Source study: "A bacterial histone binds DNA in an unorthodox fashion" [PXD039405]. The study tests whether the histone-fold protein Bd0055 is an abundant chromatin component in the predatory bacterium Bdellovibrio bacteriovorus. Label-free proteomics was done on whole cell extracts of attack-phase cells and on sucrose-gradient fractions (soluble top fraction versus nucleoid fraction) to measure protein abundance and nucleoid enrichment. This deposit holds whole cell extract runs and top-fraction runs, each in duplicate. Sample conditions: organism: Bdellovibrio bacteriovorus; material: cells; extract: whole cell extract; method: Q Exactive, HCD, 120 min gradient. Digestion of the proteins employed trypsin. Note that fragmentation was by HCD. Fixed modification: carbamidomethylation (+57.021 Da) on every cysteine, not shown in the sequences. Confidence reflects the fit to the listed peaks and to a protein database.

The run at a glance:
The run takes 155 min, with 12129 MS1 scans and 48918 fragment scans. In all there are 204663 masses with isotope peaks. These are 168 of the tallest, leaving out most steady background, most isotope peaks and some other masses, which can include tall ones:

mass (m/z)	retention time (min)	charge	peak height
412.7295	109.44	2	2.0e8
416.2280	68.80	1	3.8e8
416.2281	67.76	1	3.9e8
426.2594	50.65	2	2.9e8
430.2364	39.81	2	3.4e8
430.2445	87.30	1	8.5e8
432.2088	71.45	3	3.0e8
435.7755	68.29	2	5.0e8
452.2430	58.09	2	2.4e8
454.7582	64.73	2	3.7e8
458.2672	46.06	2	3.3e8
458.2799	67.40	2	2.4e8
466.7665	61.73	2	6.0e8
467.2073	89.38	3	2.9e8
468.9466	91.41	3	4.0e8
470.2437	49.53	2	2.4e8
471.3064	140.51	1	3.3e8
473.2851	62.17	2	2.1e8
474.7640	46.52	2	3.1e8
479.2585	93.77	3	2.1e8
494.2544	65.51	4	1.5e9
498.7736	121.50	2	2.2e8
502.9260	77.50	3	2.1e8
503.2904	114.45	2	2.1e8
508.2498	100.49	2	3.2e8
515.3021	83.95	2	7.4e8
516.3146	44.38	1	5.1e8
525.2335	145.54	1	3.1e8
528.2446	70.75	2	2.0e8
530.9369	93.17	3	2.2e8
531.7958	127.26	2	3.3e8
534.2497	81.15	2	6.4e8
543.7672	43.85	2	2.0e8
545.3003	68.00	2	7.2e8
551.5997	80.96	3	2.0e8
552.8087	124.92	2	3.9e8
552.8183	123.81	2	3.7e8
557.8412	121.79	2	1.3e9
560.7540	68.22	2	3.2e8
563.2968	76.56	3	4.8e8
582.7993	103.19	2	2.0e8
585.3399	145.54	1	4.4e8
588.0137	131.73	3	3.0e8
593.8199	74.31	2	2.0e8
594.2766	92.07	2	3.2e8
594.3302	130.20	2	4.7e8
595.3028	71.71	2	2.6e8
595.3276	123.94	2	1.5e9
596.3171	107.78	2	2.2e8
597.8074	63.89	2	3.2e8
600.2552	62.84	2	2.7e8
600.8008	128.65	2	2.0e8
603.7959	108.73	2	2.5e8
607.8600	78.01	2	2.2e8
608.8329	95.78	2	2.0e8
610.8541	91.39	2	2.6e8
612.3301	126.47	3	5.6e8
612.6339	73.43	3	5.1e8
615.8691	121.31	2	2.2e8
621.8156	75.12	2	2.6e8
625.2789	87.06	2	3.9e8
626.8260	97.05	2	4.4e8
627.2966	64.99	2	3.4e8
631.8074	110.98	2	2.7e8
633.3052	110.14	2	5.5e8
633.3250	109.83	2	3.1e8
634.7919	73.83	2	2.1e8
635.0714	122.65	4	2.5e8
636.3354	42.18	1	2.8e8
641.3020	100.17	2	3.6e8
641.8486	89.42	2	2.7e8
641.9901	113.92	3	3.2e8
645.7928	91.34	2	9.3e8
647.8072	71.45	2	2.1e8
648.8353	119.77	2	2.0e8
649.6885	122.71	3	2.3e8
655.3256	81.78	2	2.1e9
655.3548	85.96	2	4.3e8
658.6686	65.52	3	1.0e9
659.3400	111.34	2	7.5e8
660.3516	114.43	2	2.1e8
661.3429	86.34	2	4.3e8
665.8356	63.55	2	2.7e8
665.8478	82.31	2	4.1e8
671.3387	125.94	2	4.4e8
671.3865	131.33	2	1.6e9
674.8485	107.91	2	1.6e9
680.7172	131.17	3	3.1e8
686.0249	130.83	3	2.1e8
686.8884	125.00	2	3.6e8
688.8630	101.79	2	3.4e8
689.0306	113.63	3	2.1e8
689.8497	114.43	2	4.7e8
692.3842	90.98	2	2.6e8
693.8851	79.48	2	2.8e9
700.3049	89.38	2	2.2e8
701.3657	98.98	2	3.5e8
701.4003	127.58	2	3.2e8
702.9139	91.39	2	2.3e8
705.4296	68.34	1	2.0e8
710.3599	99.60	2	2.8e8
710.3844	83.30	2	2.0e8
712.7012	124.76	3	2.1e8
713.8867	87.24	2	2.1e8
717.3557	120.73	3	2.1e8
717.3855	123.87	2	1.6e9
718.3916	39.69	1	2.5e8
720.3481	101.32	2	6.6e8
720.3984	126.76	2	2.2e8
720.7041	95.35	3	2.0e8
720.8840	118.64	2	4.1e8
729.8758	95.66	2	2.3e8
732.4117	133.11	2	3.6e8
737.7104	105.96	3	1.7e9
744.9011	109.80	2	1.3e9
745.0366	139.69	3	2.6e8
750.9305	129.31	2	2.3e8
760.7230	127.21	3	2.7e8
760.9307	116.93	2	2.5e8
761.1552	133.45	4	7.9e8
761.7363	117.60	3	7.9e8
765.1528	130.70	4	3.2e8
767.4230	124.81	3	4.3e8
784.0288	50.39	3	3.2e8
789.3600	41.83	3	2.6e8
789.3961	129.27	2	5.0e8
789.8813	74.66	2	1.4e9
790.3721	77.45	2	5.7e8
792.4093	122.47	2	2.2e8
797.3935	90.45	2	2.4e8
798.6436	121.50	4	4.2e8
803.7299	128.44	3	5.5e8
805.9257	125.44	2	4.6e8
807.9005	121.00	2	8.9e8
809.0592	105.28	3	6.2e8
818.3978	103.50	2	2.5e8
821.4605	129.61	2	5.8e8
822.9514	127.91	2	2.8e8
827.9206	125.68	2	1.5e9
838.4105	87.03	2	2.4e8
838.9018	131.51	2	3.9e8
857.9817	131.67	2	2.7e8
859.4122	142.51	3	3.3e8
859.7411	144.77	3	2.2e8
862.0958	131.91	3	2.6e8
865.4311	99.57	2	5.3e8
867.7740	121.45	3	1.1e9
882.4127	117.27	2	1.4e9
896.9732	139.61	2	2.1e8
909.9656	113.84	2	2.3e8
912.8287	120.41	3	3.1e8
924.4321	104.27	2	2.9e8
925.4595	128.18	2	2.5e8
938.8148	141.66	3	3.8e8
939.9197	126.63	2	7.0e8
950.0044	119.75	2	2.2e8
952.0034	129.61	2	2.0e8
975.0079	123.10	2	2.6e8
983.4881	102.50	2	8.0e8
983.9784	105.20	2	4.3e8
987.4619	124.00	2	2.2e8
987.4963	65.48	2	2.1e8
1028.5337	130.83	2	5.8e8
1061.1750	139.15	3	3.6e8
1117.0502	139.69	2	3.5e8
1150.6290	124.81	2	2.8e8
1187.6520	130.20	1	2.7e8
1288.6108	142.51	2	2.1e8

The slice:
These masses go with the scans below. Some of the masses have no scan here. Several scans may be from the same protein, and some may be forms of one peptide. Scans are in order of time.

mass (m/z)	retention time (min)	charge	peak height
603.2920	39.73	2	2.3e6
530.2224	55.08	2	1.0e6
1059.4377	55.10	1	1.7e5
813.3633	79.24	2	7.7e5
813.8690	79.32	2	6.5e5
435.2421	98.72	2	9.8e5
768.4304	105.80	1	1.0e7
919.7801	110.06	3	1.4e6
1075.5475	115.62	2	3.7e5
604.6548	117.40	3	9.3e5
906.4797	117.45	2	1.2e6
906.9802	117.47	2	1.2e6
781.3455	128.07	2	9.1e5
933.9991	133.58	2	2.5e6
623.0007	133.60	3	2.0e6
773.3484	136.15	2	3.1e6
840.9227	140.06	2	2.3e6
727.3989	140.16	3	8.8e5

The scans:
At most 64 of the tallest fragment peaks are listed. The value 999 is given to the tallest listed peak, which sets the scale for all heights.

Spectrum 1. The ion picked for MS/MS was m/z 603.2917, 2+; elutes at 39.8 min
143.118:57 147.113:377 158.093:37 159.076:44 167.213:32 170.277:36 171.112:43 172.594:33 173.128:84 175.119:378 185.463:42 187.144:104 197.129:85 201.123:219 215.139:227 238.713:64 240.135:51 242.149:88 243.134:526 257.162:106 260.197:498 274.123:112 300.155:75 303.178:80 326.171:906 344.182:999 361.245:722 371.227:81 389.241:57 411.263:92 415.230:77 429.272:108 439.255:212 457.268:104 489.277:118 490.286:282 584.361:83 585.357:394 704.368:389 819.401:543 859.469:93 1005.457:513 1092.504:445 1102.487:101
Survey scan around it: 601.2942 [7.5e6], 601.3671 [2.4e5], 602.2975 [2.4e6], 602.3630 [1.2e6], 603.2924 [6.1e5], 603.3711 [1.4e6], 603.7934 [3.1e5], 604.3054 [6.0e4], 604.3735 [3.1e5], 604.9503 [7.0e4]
Call: LSGEDTNSVQR
Match probability: 0.99
Other candidates: none in contention
Marked peaks:
175.119: y1 +R
303.178: y2 +Q
489.277: y4 +SV
704.368: y6 +TN
819.401: y7 +D
1005.457: y9 +GE
201.123: b2 +LS
158.093: y1-NH3
240.135: b3-H2O
173.128: a2

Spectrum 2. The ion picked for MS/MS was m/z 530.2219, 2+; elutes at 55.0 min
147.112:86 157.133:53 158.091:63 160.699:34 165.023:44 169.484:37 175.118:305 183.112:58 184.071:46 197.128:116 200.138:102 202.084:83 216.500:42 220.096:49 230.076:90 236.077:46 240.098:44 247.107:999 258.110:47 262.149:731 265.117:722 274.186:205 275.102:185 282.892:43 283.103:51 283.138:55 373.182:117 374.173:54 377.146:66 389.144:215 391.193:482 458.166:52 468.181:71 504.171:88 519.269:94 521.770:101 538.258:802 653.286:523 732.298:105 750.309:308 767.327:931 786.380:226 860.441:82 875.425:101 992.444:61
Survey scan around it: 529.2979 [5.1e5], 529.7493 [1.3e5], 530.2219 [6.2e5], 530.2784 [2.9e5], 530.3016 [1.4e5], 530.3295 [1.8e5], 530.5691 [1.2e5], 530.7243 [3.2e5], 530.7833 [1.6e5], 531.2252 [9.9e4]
Call: EYNDFESR
Match probability: 0.99
Other candidates: none in contention
Marked peaks:
175.118: y1 +R
262.149: y2 +S
391.193: y3 +E
538.258: y4 +F
653.286: y5 +D
767.327: y6 +N
158.091: y1-NH3
373.182: y3-H2O
275.102: b2-H2O
389.144: b3-H2O
504.171: b4-H2O
265.117: a2
230.076: int. ND
377.146: int. NDF

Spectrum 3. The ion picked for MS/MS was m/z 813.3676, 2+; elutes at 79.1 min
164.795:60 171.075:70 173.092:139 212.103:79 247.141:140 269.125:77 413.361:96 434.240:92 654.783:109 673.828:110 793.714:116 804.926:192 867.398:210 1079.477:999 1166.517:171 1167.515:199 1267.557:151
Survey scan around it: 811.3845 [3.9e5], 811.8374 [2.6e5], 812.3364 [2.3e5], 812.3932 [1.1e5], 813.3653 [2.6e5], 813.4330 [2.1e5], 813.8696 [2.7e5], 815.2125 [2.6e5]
Call: ATGQTSPDFNGDTWK isolated at M+1
Match probability: 0.90
Other candidates: none in contention
Marked peaks:
434.240: y3 +TWK
867.398: y7
1079.477: y9 +PD
1166.517: y10 +S
1267.557: y11 +T
173.092: b2 +AT
212.103: b3-H2O
1167.515: y10 iso1

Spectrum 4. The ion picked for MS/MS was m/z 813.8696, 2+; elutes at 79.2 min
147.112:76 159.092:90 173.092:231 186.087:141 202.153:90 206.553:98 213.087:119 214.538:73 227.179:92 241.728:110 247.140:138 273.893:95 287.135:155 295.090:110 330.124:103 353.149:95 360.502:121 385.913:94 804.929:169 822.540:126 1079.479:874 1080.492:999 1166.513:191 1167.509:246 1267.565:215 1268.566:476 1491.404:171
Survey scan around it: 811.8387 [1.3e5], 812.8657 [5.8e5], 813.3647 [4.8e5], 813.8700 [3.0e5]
Call: ATGQTSPDFNGDTWK isolated at M+2
Match probability: 0.90
Other candidates: none in contention
Marked peaks:
147.112: y1 +K
1079.479: y9
1166.513: y10 +S
1267.565: y11 +T
173.092: b2 +AT
287.135: int. TGQ
159.092: immonium W
1080.492: y9 iso1
1167.509: y10 iso1
1268.566: y11 iso1

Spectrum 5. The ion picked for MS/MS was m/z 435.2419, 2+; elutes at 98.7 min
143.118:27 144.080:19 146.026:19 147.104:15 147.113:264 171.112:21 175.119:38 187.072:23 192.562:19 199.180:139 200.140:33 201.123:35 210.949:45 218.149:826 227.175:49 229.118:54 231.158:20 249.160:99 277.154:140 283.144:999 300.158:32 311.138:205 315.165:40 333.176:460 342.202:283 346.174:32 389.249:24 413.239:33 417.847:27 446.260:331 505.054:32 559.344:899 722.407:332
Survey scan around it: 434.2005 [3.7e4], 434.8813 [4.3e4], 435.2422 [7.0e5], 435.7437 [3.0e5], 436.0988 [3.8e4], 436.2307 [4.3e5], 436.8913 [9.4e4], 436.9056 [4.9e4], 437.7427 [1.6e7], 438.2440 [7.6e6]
Call: FYLLDAK
Match probability: 0.70
Other candidates: FYLIDAK (0.25)
The I/L forms fit the peaks equally well.
Marked peaks (first sequence):
147.113: y1 +K
218.149: y2 +A
333.176: y3 +D
446.260: y4 +L
559.344: y5 +L
722.407: y6 +Y
311.138: b2 +FY
200.140: y2-H2O
201.123: y2-NH3
315.165: y3-H2O
283.144: a2
187.072: int. DA
199.180: int. LL-CO
227.175: int. LL
229.118: int. LD
249.160: int. YL-CO
277.154: int. YL
342.202: int. LLD
413.239: int. LLDA

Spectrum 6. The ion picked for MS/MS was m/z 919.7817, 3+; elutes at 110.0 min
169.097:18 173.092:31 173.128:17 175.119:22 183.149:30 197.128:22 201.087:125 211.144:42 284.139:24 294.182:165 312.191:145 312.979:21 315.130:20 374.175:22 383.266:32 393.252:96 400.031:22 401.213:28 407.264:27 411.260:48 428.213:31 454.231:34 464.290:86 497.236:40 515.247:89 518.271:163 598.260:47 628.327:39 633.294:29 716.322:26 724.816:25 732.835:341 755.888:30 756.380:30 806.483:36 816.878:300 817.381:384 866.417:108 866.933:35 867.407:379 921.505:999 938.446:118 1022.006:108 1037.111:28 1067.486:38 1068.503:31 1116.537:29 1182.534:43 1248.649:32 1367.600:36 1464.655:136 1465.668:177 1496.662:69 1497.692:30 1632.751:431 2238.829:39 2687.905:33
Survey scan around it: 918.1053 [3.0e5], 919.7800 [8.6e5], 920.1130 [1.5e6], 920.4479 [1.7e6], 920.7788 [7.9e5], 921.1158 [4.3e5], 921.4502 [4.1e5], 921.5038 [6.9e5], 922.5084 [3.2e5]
Call: AELGGASEPLTVPAPWNEAPHDAQGSR
Match probability: 0.95
Other candidates: none in contention
Marked peaks:
175.119: y1 +R
518.271: y5
633.294: y6 +D
867.407: y8 +PH
938.446: y9 +A
1067.486: y10 +E
1367.600: y12 +WN
1464.655: y13 +P
732.835: y13^2
1632.751: y15 +PA
816.878: y15^2
866.417: y16^2 +V
1022.006: y19^2 +PLT
201.087: b2 +AE
428.213: b5 +LGG
173.092: a2
169.097: int. PA
183.149: int. PL-CO
197.128: int. VP
211.144: int. PL
284.139: int. PW
294.182: int. PLT-H2O
312.191: int. PLT
315.130: int. NEA
411.260: int. PLTV
598.260: int. PWNEA
817.381: y15^2 iso1
1465.668: y13 iso1

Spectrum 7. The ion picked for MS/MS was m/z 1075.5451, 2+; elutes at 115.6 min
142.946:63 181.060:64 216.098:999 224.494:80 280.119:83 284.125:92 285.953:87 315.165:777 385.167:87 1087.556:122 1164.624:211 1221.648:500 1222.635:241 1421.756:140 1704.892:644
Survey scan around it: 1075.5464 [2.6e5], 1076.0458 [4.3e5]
Call: SQVMPADTVGTLYEQNGLVK
Match probability: 0.90
Other candidates: none in contention
Marked peaks:
1164.624: y10
1221.648: y11 +G
1421.756: y13 +TV
1704.892: y16 +PAD
216.098: b2 +SQ
315.165: b3 +V
284.125: int. PAD

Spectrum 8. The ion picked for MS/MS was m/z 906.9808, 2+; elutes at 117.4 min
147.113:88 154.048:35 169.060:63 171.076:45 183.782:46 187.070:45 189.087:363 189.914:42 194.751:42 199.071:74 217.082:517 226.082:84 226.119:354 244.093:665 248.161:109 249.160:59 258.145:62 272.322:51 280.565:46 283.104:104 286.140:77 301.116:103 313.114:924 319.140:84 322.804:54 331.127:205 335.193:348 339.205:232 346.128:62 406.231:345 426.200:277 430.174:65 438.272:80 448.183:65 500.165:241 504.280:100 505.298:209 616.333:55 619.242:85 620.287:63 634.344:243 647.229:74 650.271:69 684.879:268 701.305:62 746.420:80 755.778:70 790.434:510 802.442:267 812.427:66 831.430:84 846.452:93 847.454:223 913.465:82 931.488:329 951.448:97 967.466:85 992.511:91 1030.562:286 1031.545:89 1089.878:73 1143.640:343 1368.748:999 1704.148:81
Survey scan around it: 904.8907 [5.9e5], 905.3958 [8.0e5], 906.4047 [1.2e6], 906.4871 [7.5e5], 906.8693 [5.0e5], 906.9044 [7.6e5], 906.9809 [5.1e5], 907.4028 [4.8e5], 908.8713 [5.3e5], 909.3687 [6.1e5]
Call: NESLPQLVEGLQTQQK isolated at M+1
Match probability: 0.99
Other candidates: none in contention
Marked peaks:
147.113: y1 +K
504.280: y4 +TQQ
802.442: y7 +GLQ
931.488: y8 +E
1030.562: y9 +V
1143.640: y10 +L
1368.748: y12 +PQ
684.879: y12^2
244.093: b2 +NE
331.127: b3 +S
258.145: y2-NH3
913.465: y8-H2O
226.082: b2-H2O
313.114: b3-H2O
426.200: b4-H2O
992.511: b9-H2O
169.060: int. EG-H2O
187.070: int. EG
189.087: int. ES-CO
199.071: int. ES-H2O
217.082: int. ES
226.119: int. PQ
286.140: int. VEG
339.205: int. LPQ
438.272: int. PQLV

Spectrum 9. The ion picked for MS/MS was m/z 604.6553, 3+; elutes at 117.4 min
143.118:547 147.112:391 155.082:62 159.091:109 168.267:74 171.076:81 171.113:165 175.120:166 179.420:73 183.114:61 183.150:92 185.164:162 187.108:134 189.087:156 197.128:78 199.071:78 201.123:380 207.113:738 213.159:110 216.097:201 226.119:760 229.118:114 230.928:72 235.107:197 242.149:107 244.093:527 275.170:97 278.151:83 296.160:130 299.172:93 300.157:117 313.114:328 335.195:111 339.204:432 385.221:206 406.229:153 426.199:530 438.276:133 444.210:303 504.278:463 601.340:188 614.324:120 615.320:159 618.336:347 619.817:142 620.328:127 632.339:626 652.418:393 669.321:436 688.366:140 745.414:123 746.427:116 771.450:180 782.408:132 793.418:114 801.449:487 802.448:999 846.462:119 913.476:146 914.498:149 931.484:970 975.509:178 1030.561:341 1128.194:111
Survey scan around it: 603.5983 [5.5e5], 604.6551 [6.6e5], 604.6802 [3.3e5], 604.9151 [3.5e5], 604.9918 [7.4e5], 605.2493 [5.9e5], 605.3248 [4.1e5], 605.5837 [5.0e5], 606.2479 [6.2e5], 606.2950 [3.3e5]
Call: NESLPQLVEGLQTQQK
Match probability: 0.99
Other candidates: none in contention
Marked peaks:
147.112: y1 +K
275.170: y2 +Q
504.278: y4 +TQ
632.339: y5 +Q
745.414: y6 +L
802.448: y7 +G
931.484: y8 +E
1030.561: y9 +V
244.093: b2 +NE
444.210: b4 +SL
669.321: b6 +PQ
782.408: b7 +L
385.221: y3-H2O
614.324: y5-H2O
615.320: y5-NH3
913.476: y8-H2O
313.114: b3-H2O
426.199: b4-H2O
216.097: a2
143.118: int. GL-CO
171.113: int. GL
183.114: int. SL-H2O
185.164: int. LV-CO
201.123: int. SL
213.159: int. LV
226.119: int. PQ
229.118: int. VE
242.149: int. QL
299.172: int. GLQ
300.157: int. EGL
339.204: int. LPQ

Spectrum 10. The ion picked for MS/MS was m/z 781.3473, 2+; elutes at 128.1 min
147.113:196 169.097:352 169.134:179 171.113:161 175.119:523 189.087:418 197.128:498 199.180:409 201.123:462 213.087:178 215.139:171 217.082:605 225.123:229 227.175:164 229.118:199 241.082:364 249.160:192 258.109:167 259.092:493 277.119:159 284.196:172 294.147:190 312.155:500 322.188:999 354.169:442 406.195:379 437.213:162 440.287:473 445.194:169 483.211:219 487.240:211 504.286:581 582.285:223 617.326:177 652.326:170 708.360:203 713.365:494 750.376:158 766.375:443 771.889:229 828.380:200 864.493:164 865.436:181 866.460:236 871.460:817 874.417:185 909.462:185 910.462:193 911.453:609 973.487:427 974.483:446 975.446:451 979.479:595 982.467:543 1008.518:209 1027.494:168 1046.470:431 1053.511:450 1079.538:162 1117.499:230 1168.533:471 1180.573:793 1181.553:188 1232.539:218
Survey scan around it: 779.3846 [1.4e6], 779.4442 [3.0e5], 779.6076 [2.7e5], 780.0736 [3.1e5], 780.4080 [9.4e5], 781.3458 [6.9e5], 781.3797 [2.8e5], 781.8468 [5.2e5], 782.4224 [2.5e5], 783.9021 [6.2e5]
Call: DTLDAAM[+15.9949]DYLDFR
Match probability: 0.99
Other candidates: none in contention
Marked peaks:
175.119: y1 +R
322.188: y2 +F
437.213: y3 +D
713.365: y5 +YL
828.380: y6 +D
1046.470: y8 +AM[+15.9949]
1117.499: y9 +A
1232.539: y10 +D
217.082: b2 +DT
445.194: b4 +LD
982.467: y8-CH4SO
1168.533: y10-CH4SO
312.155: b3-H2O
189.087: a2
258.109: int. DAA

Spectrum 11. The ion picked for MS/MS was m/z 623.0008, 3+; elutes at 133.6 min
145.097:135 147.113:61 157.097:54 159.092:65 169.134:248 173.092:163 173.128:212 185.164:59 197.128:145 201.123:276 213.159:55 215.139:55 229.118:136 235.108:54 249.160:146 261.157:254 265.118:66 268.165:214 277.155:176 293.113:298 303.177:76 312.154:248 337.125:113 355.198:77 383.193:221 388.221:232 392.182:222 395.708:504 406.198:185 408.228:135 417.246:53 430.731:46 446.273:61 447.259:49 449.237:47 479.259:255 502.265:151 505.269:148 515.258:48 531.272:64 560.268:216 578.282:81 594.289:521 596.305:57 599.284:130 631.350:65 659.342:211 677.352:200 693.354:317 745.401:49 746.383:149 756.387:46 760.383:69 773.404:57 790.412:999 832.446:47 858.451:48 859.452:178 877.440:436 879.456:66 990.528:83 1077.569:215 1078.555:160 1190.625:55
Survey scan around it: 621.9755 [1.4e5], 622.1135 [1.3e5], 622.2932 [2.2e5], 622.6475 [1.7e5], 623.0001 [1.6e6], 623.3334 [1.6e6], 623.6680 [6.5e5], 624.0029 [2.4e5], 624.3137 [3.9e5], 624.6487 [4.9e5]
Call: ATLYEVISLSPVDAFNK
Match probability: 0.99
Other candidates: none in contention
Marked peaks:
147.113: y1 +K
261.157: y2 +N
408.228: y3 +F
479.259: y4 +A
594.289: y5 +D
693.354: y6 +V
790.412: y7 +P
395.708: y7^2
877.440: y8 +S
990.528: y9 +L
1190.625: y11 +IS
173.092: b2 +AT
449.237: b4 +LY
578.282: b5 +E
677.352: b6 +V
1077.569: b10
268.165: b3-H2O
560.268: b5-H2O
659.342: b6-H2O
859.452: b8-H2O
145.097: a2
169.134: int. PV-CO
173.128: int. IS-CO
185.164: int. VI-CO
197.128: int. PV
201.123: int. IS
213.159: int. VI
215.139: int. TL
229.118: int. EV
249.160: int. LY-CO
265.118: int. YE-CO
277.155: int. LY
293.113: int. YE
312.154: int. PVD
383.193: int. PVDA
392.182: int. YEV
406.198: int. LYE

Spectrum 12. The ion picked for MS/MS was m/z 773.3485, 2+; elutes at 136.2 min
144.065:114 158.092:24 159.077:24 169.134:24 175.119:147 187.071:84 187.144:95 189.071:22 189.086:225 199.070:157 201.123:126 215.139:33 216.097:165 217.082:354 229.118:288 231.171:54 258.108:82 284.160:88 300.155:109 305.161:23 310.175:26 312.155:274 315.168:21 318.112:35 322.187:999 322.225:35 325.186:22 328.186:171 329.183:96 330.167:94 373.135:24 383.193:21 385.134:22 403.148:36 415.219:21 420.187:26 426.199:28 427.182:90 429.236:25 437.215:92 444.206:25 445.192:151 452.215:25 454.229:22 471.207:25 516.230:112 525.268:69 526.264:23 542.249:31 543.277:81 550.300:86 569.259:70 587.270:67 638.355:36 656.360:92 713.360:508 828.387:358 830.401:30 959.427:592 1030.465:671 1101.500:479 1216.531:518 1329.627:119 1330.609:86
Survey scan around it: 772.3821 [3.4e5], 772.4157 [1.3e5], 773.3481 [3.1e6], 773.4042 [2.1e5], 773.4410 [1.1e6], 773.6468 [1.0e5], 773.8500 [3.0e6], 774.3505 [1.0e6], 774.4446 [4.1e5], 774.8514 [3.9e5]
Compared with scan 10, the neutral mass is about 16.00 Da lighter. Shared peaks include that scan's b2, b4, y1, y2, y3, y5 and y6. Moved by the same mass: scan 10's y8 to 1030.465, y9 to 1101.500, y10 to 1216.531.
Call: DTLDAAMDYLDFR
Match probability: 0.99
Other candidates: none in contention
Marked peaks:
175.119: y1 +R
322.187: y2 +F
437.215: y3 +D
550.300: y4 +L
713.360: y5 +Y
828.387: y6 +D
959.427: y7 +M
1030.465: y8 +A
1101.500: y9 +A
1216.531: y10 +D
217.082: b2 +DT
330.167: b3 +L
445.192: b4 +D
516.230: b5 +A
587.270: b6 +A
158.092: y1-NH3
305.161: y2-NH3
420.187: y3-NH3
471.207: y7-H2O^2
542.249: y9-H2O^2
199.070: b2-H2O
312.155: b3-H2O
427.182: b4-H2O
569.259: b6-H2O
189.086: a2
159.077: int. DA-CO
187.071: int. DA
187.144: int. TL-CO
201.123: int. LD-CO
215.139: int. TL
229.118: int. LD
258.108: int. DAA
300.155: int. LDA
318.112: int. AMD

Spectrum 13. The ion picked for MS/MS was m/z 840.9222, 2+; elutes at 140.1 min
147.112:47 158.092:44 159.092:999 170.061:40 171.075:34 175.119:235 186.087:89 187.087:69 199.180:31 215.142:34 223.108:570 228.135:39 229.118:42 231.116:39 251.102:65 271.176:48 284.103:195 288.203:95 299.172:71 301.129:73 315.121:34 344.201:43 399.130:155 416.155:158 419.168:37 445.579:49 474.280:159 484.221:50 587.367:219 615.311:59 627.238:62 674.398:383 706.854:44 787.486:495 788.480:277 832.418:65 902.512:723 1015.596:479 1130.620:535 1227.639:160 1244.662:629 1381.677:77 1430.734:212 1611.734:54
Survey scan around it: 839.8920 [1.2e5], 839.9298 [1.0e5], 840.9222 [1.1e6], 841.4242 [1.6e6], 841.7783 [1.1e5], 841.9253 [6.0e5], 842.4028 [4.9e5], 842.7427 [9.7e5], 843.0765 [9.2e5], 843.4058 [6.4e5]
Call: SYWNDLDLSLWLR
Match probability: 0.99
Other candidates: none in contention
Marked peaks:
175.119: y1 +R
288.203: y2 +L
474.280: y3 +W
587.367: y4 +L
674.398: y5 +S
787.486: y6 +L
902.512: y7 +D
1015.596: y8 +L
1130.620: y9 +D
1244.662: y10 +N
1430.734: y11 +W
251.102: b2 +SY
158.092: y1-NH3
271.176: y2-NH3
1227.639: y10-NH3
419.168: b3-H2O
223.108: a2
832.418: p-NH3^2
229.118: int. DL
301.129: int. WN
416.155: int. WND
159.092: immonium W

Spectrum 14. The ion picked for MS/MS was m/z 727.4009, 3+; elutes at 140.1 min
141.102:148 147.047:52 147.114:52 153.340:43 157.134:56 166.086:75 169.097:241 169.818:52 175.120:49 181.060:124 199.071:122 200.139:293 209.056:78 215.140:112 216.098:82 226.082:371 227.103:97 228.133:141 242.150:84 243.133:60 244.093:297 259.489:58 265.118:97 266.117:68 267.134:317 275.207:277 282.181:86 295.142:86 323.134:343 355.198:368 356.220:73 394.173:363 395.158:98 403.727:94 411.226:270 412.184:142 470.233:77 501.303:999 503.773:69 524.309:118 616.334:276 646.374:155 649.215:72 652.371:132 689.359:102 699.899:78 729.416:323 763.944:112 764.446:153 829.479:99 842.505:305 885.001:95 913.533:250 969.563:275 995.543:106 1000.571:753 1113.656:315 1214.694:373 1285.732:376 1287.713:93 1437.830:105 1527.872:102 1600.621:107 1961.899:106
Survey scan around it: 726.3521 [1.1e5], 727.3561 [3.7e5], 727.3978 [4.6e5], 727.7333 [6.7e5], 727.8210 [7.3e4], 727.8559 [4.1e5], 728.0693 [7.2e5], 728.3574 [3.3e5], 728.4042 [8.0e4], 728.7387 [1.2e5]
Call: ENPALELQATISALLDPEKK
Match probability: 0.99
Other candidates: none in contention
Marked peaks:
147.114: y1 +K
275.207: y2 +K
501.303: y4 +PE
616.334: y5 +D
729.416: y6 +L
842.505: y7 +L
913.533: y8 +A
1000.571: y9 +S
1113.656: y10 +I
1214.694: y11 +T
1285.732: y12 +A
763.944: y14^2 +LQ
885.001: y16^2 +LE
646.374: y18^3 +PA
244.093: b2 +EN
412.184: b4 +PA
242.150: y4-H2O^2
226.082: b2-H2O
323.134: b3-H2O
394.173: b4-H2O
395.158: b4-NH3
216.098: a2
141.102: int. PA-CO
169.097: int. PA
215.140: int. TI
227.103: int. PE
243.133: int. LE
282.181: int. PAL
355.198: int. PEK
356.220: int. LEL
411.226: int. PALE
524.309: int. PALEL
652.371: int. PALELQ
764.446: y14^2 iso1

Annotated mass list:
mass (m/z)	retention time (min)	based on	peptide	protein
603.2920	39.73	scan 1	LSGEDTNSVQR	Uncharacterized protein (Q6MPG0)
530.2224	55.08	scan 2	EYNDFESR	Uncharacterized protein (Q6MPG0)
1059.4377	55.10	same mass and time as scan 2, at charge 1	EYNDFESR	Uncharacterized protein (Q6MPG0)
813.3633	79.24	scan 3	ATGQTSPDFNGDTWK isolated at M+1	Uncharacterized protein (Q6MPG0)
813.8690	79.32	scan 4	ATGQTSPDFNGDTWK isolated at M+2	Uncharacterized protein (Q6MPG0)
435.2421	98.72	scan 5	FYLLDAK (I or L uncertain)	Uncharacterized protein (Q6MPG0)
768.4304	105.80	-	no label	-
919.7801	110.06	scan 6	AELGGASEPLTVPAPWNEAPHDAQGSR	Uncharacterized protein (Q6MPG0)
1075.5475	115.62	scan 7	SQVMPADTVGTLYEQNGLVK	Uncharacterized protein (Q6MPG0)
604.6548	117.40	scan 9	NESLPQLVEGLQTQQK	Uncharacterized protein (Q6MPG0)
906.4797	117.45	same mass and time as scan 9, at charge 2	NESLPQLVEGLQTQQK	Uncharacterized protein (Q6MPG0)
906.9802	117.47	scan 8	NESLPQLVEGLQTQQK isolated at M+1	Uncharacterized protein (Q6MPG0)
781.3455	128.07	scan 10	DTLDAAM[+15.9949]DYLDFR	Uncharacterized protein (Q6MPG0)
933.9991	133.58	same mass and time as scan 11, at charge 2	ATLYEVISLSPVDAFNK	Uncharacterized protein (Q6MPG0)
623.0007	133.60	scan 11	ATLYEVISLSPVDAFNK	Uncharacterized protein (Q6MPG0)
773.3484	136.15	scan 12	DTLDAAMDYLDFR	Uncharacterized protein (Q6MPG0)
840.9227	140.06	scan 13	SYWNDLDLSLWLR	Uncharacterized protein (Q6MPG0)
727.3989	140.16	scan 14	ENPALELQATISALLDPEKK	Uncharacterized protein (Q6MPG0)

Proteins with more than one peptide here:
- Scans 1, 2, 3, 4, 5, 6, 7, 8, 9, 10, 11, 12, 13 and 14: 11 peptides of Uncharacterized protein (Bd0895, Q6MPG0). These scans cover residues 78-97, 228-235, 296-315, 348-363, 365-377, 400-426, 440-446, 486-502, 538-565 and 619-629 of its 638 residues.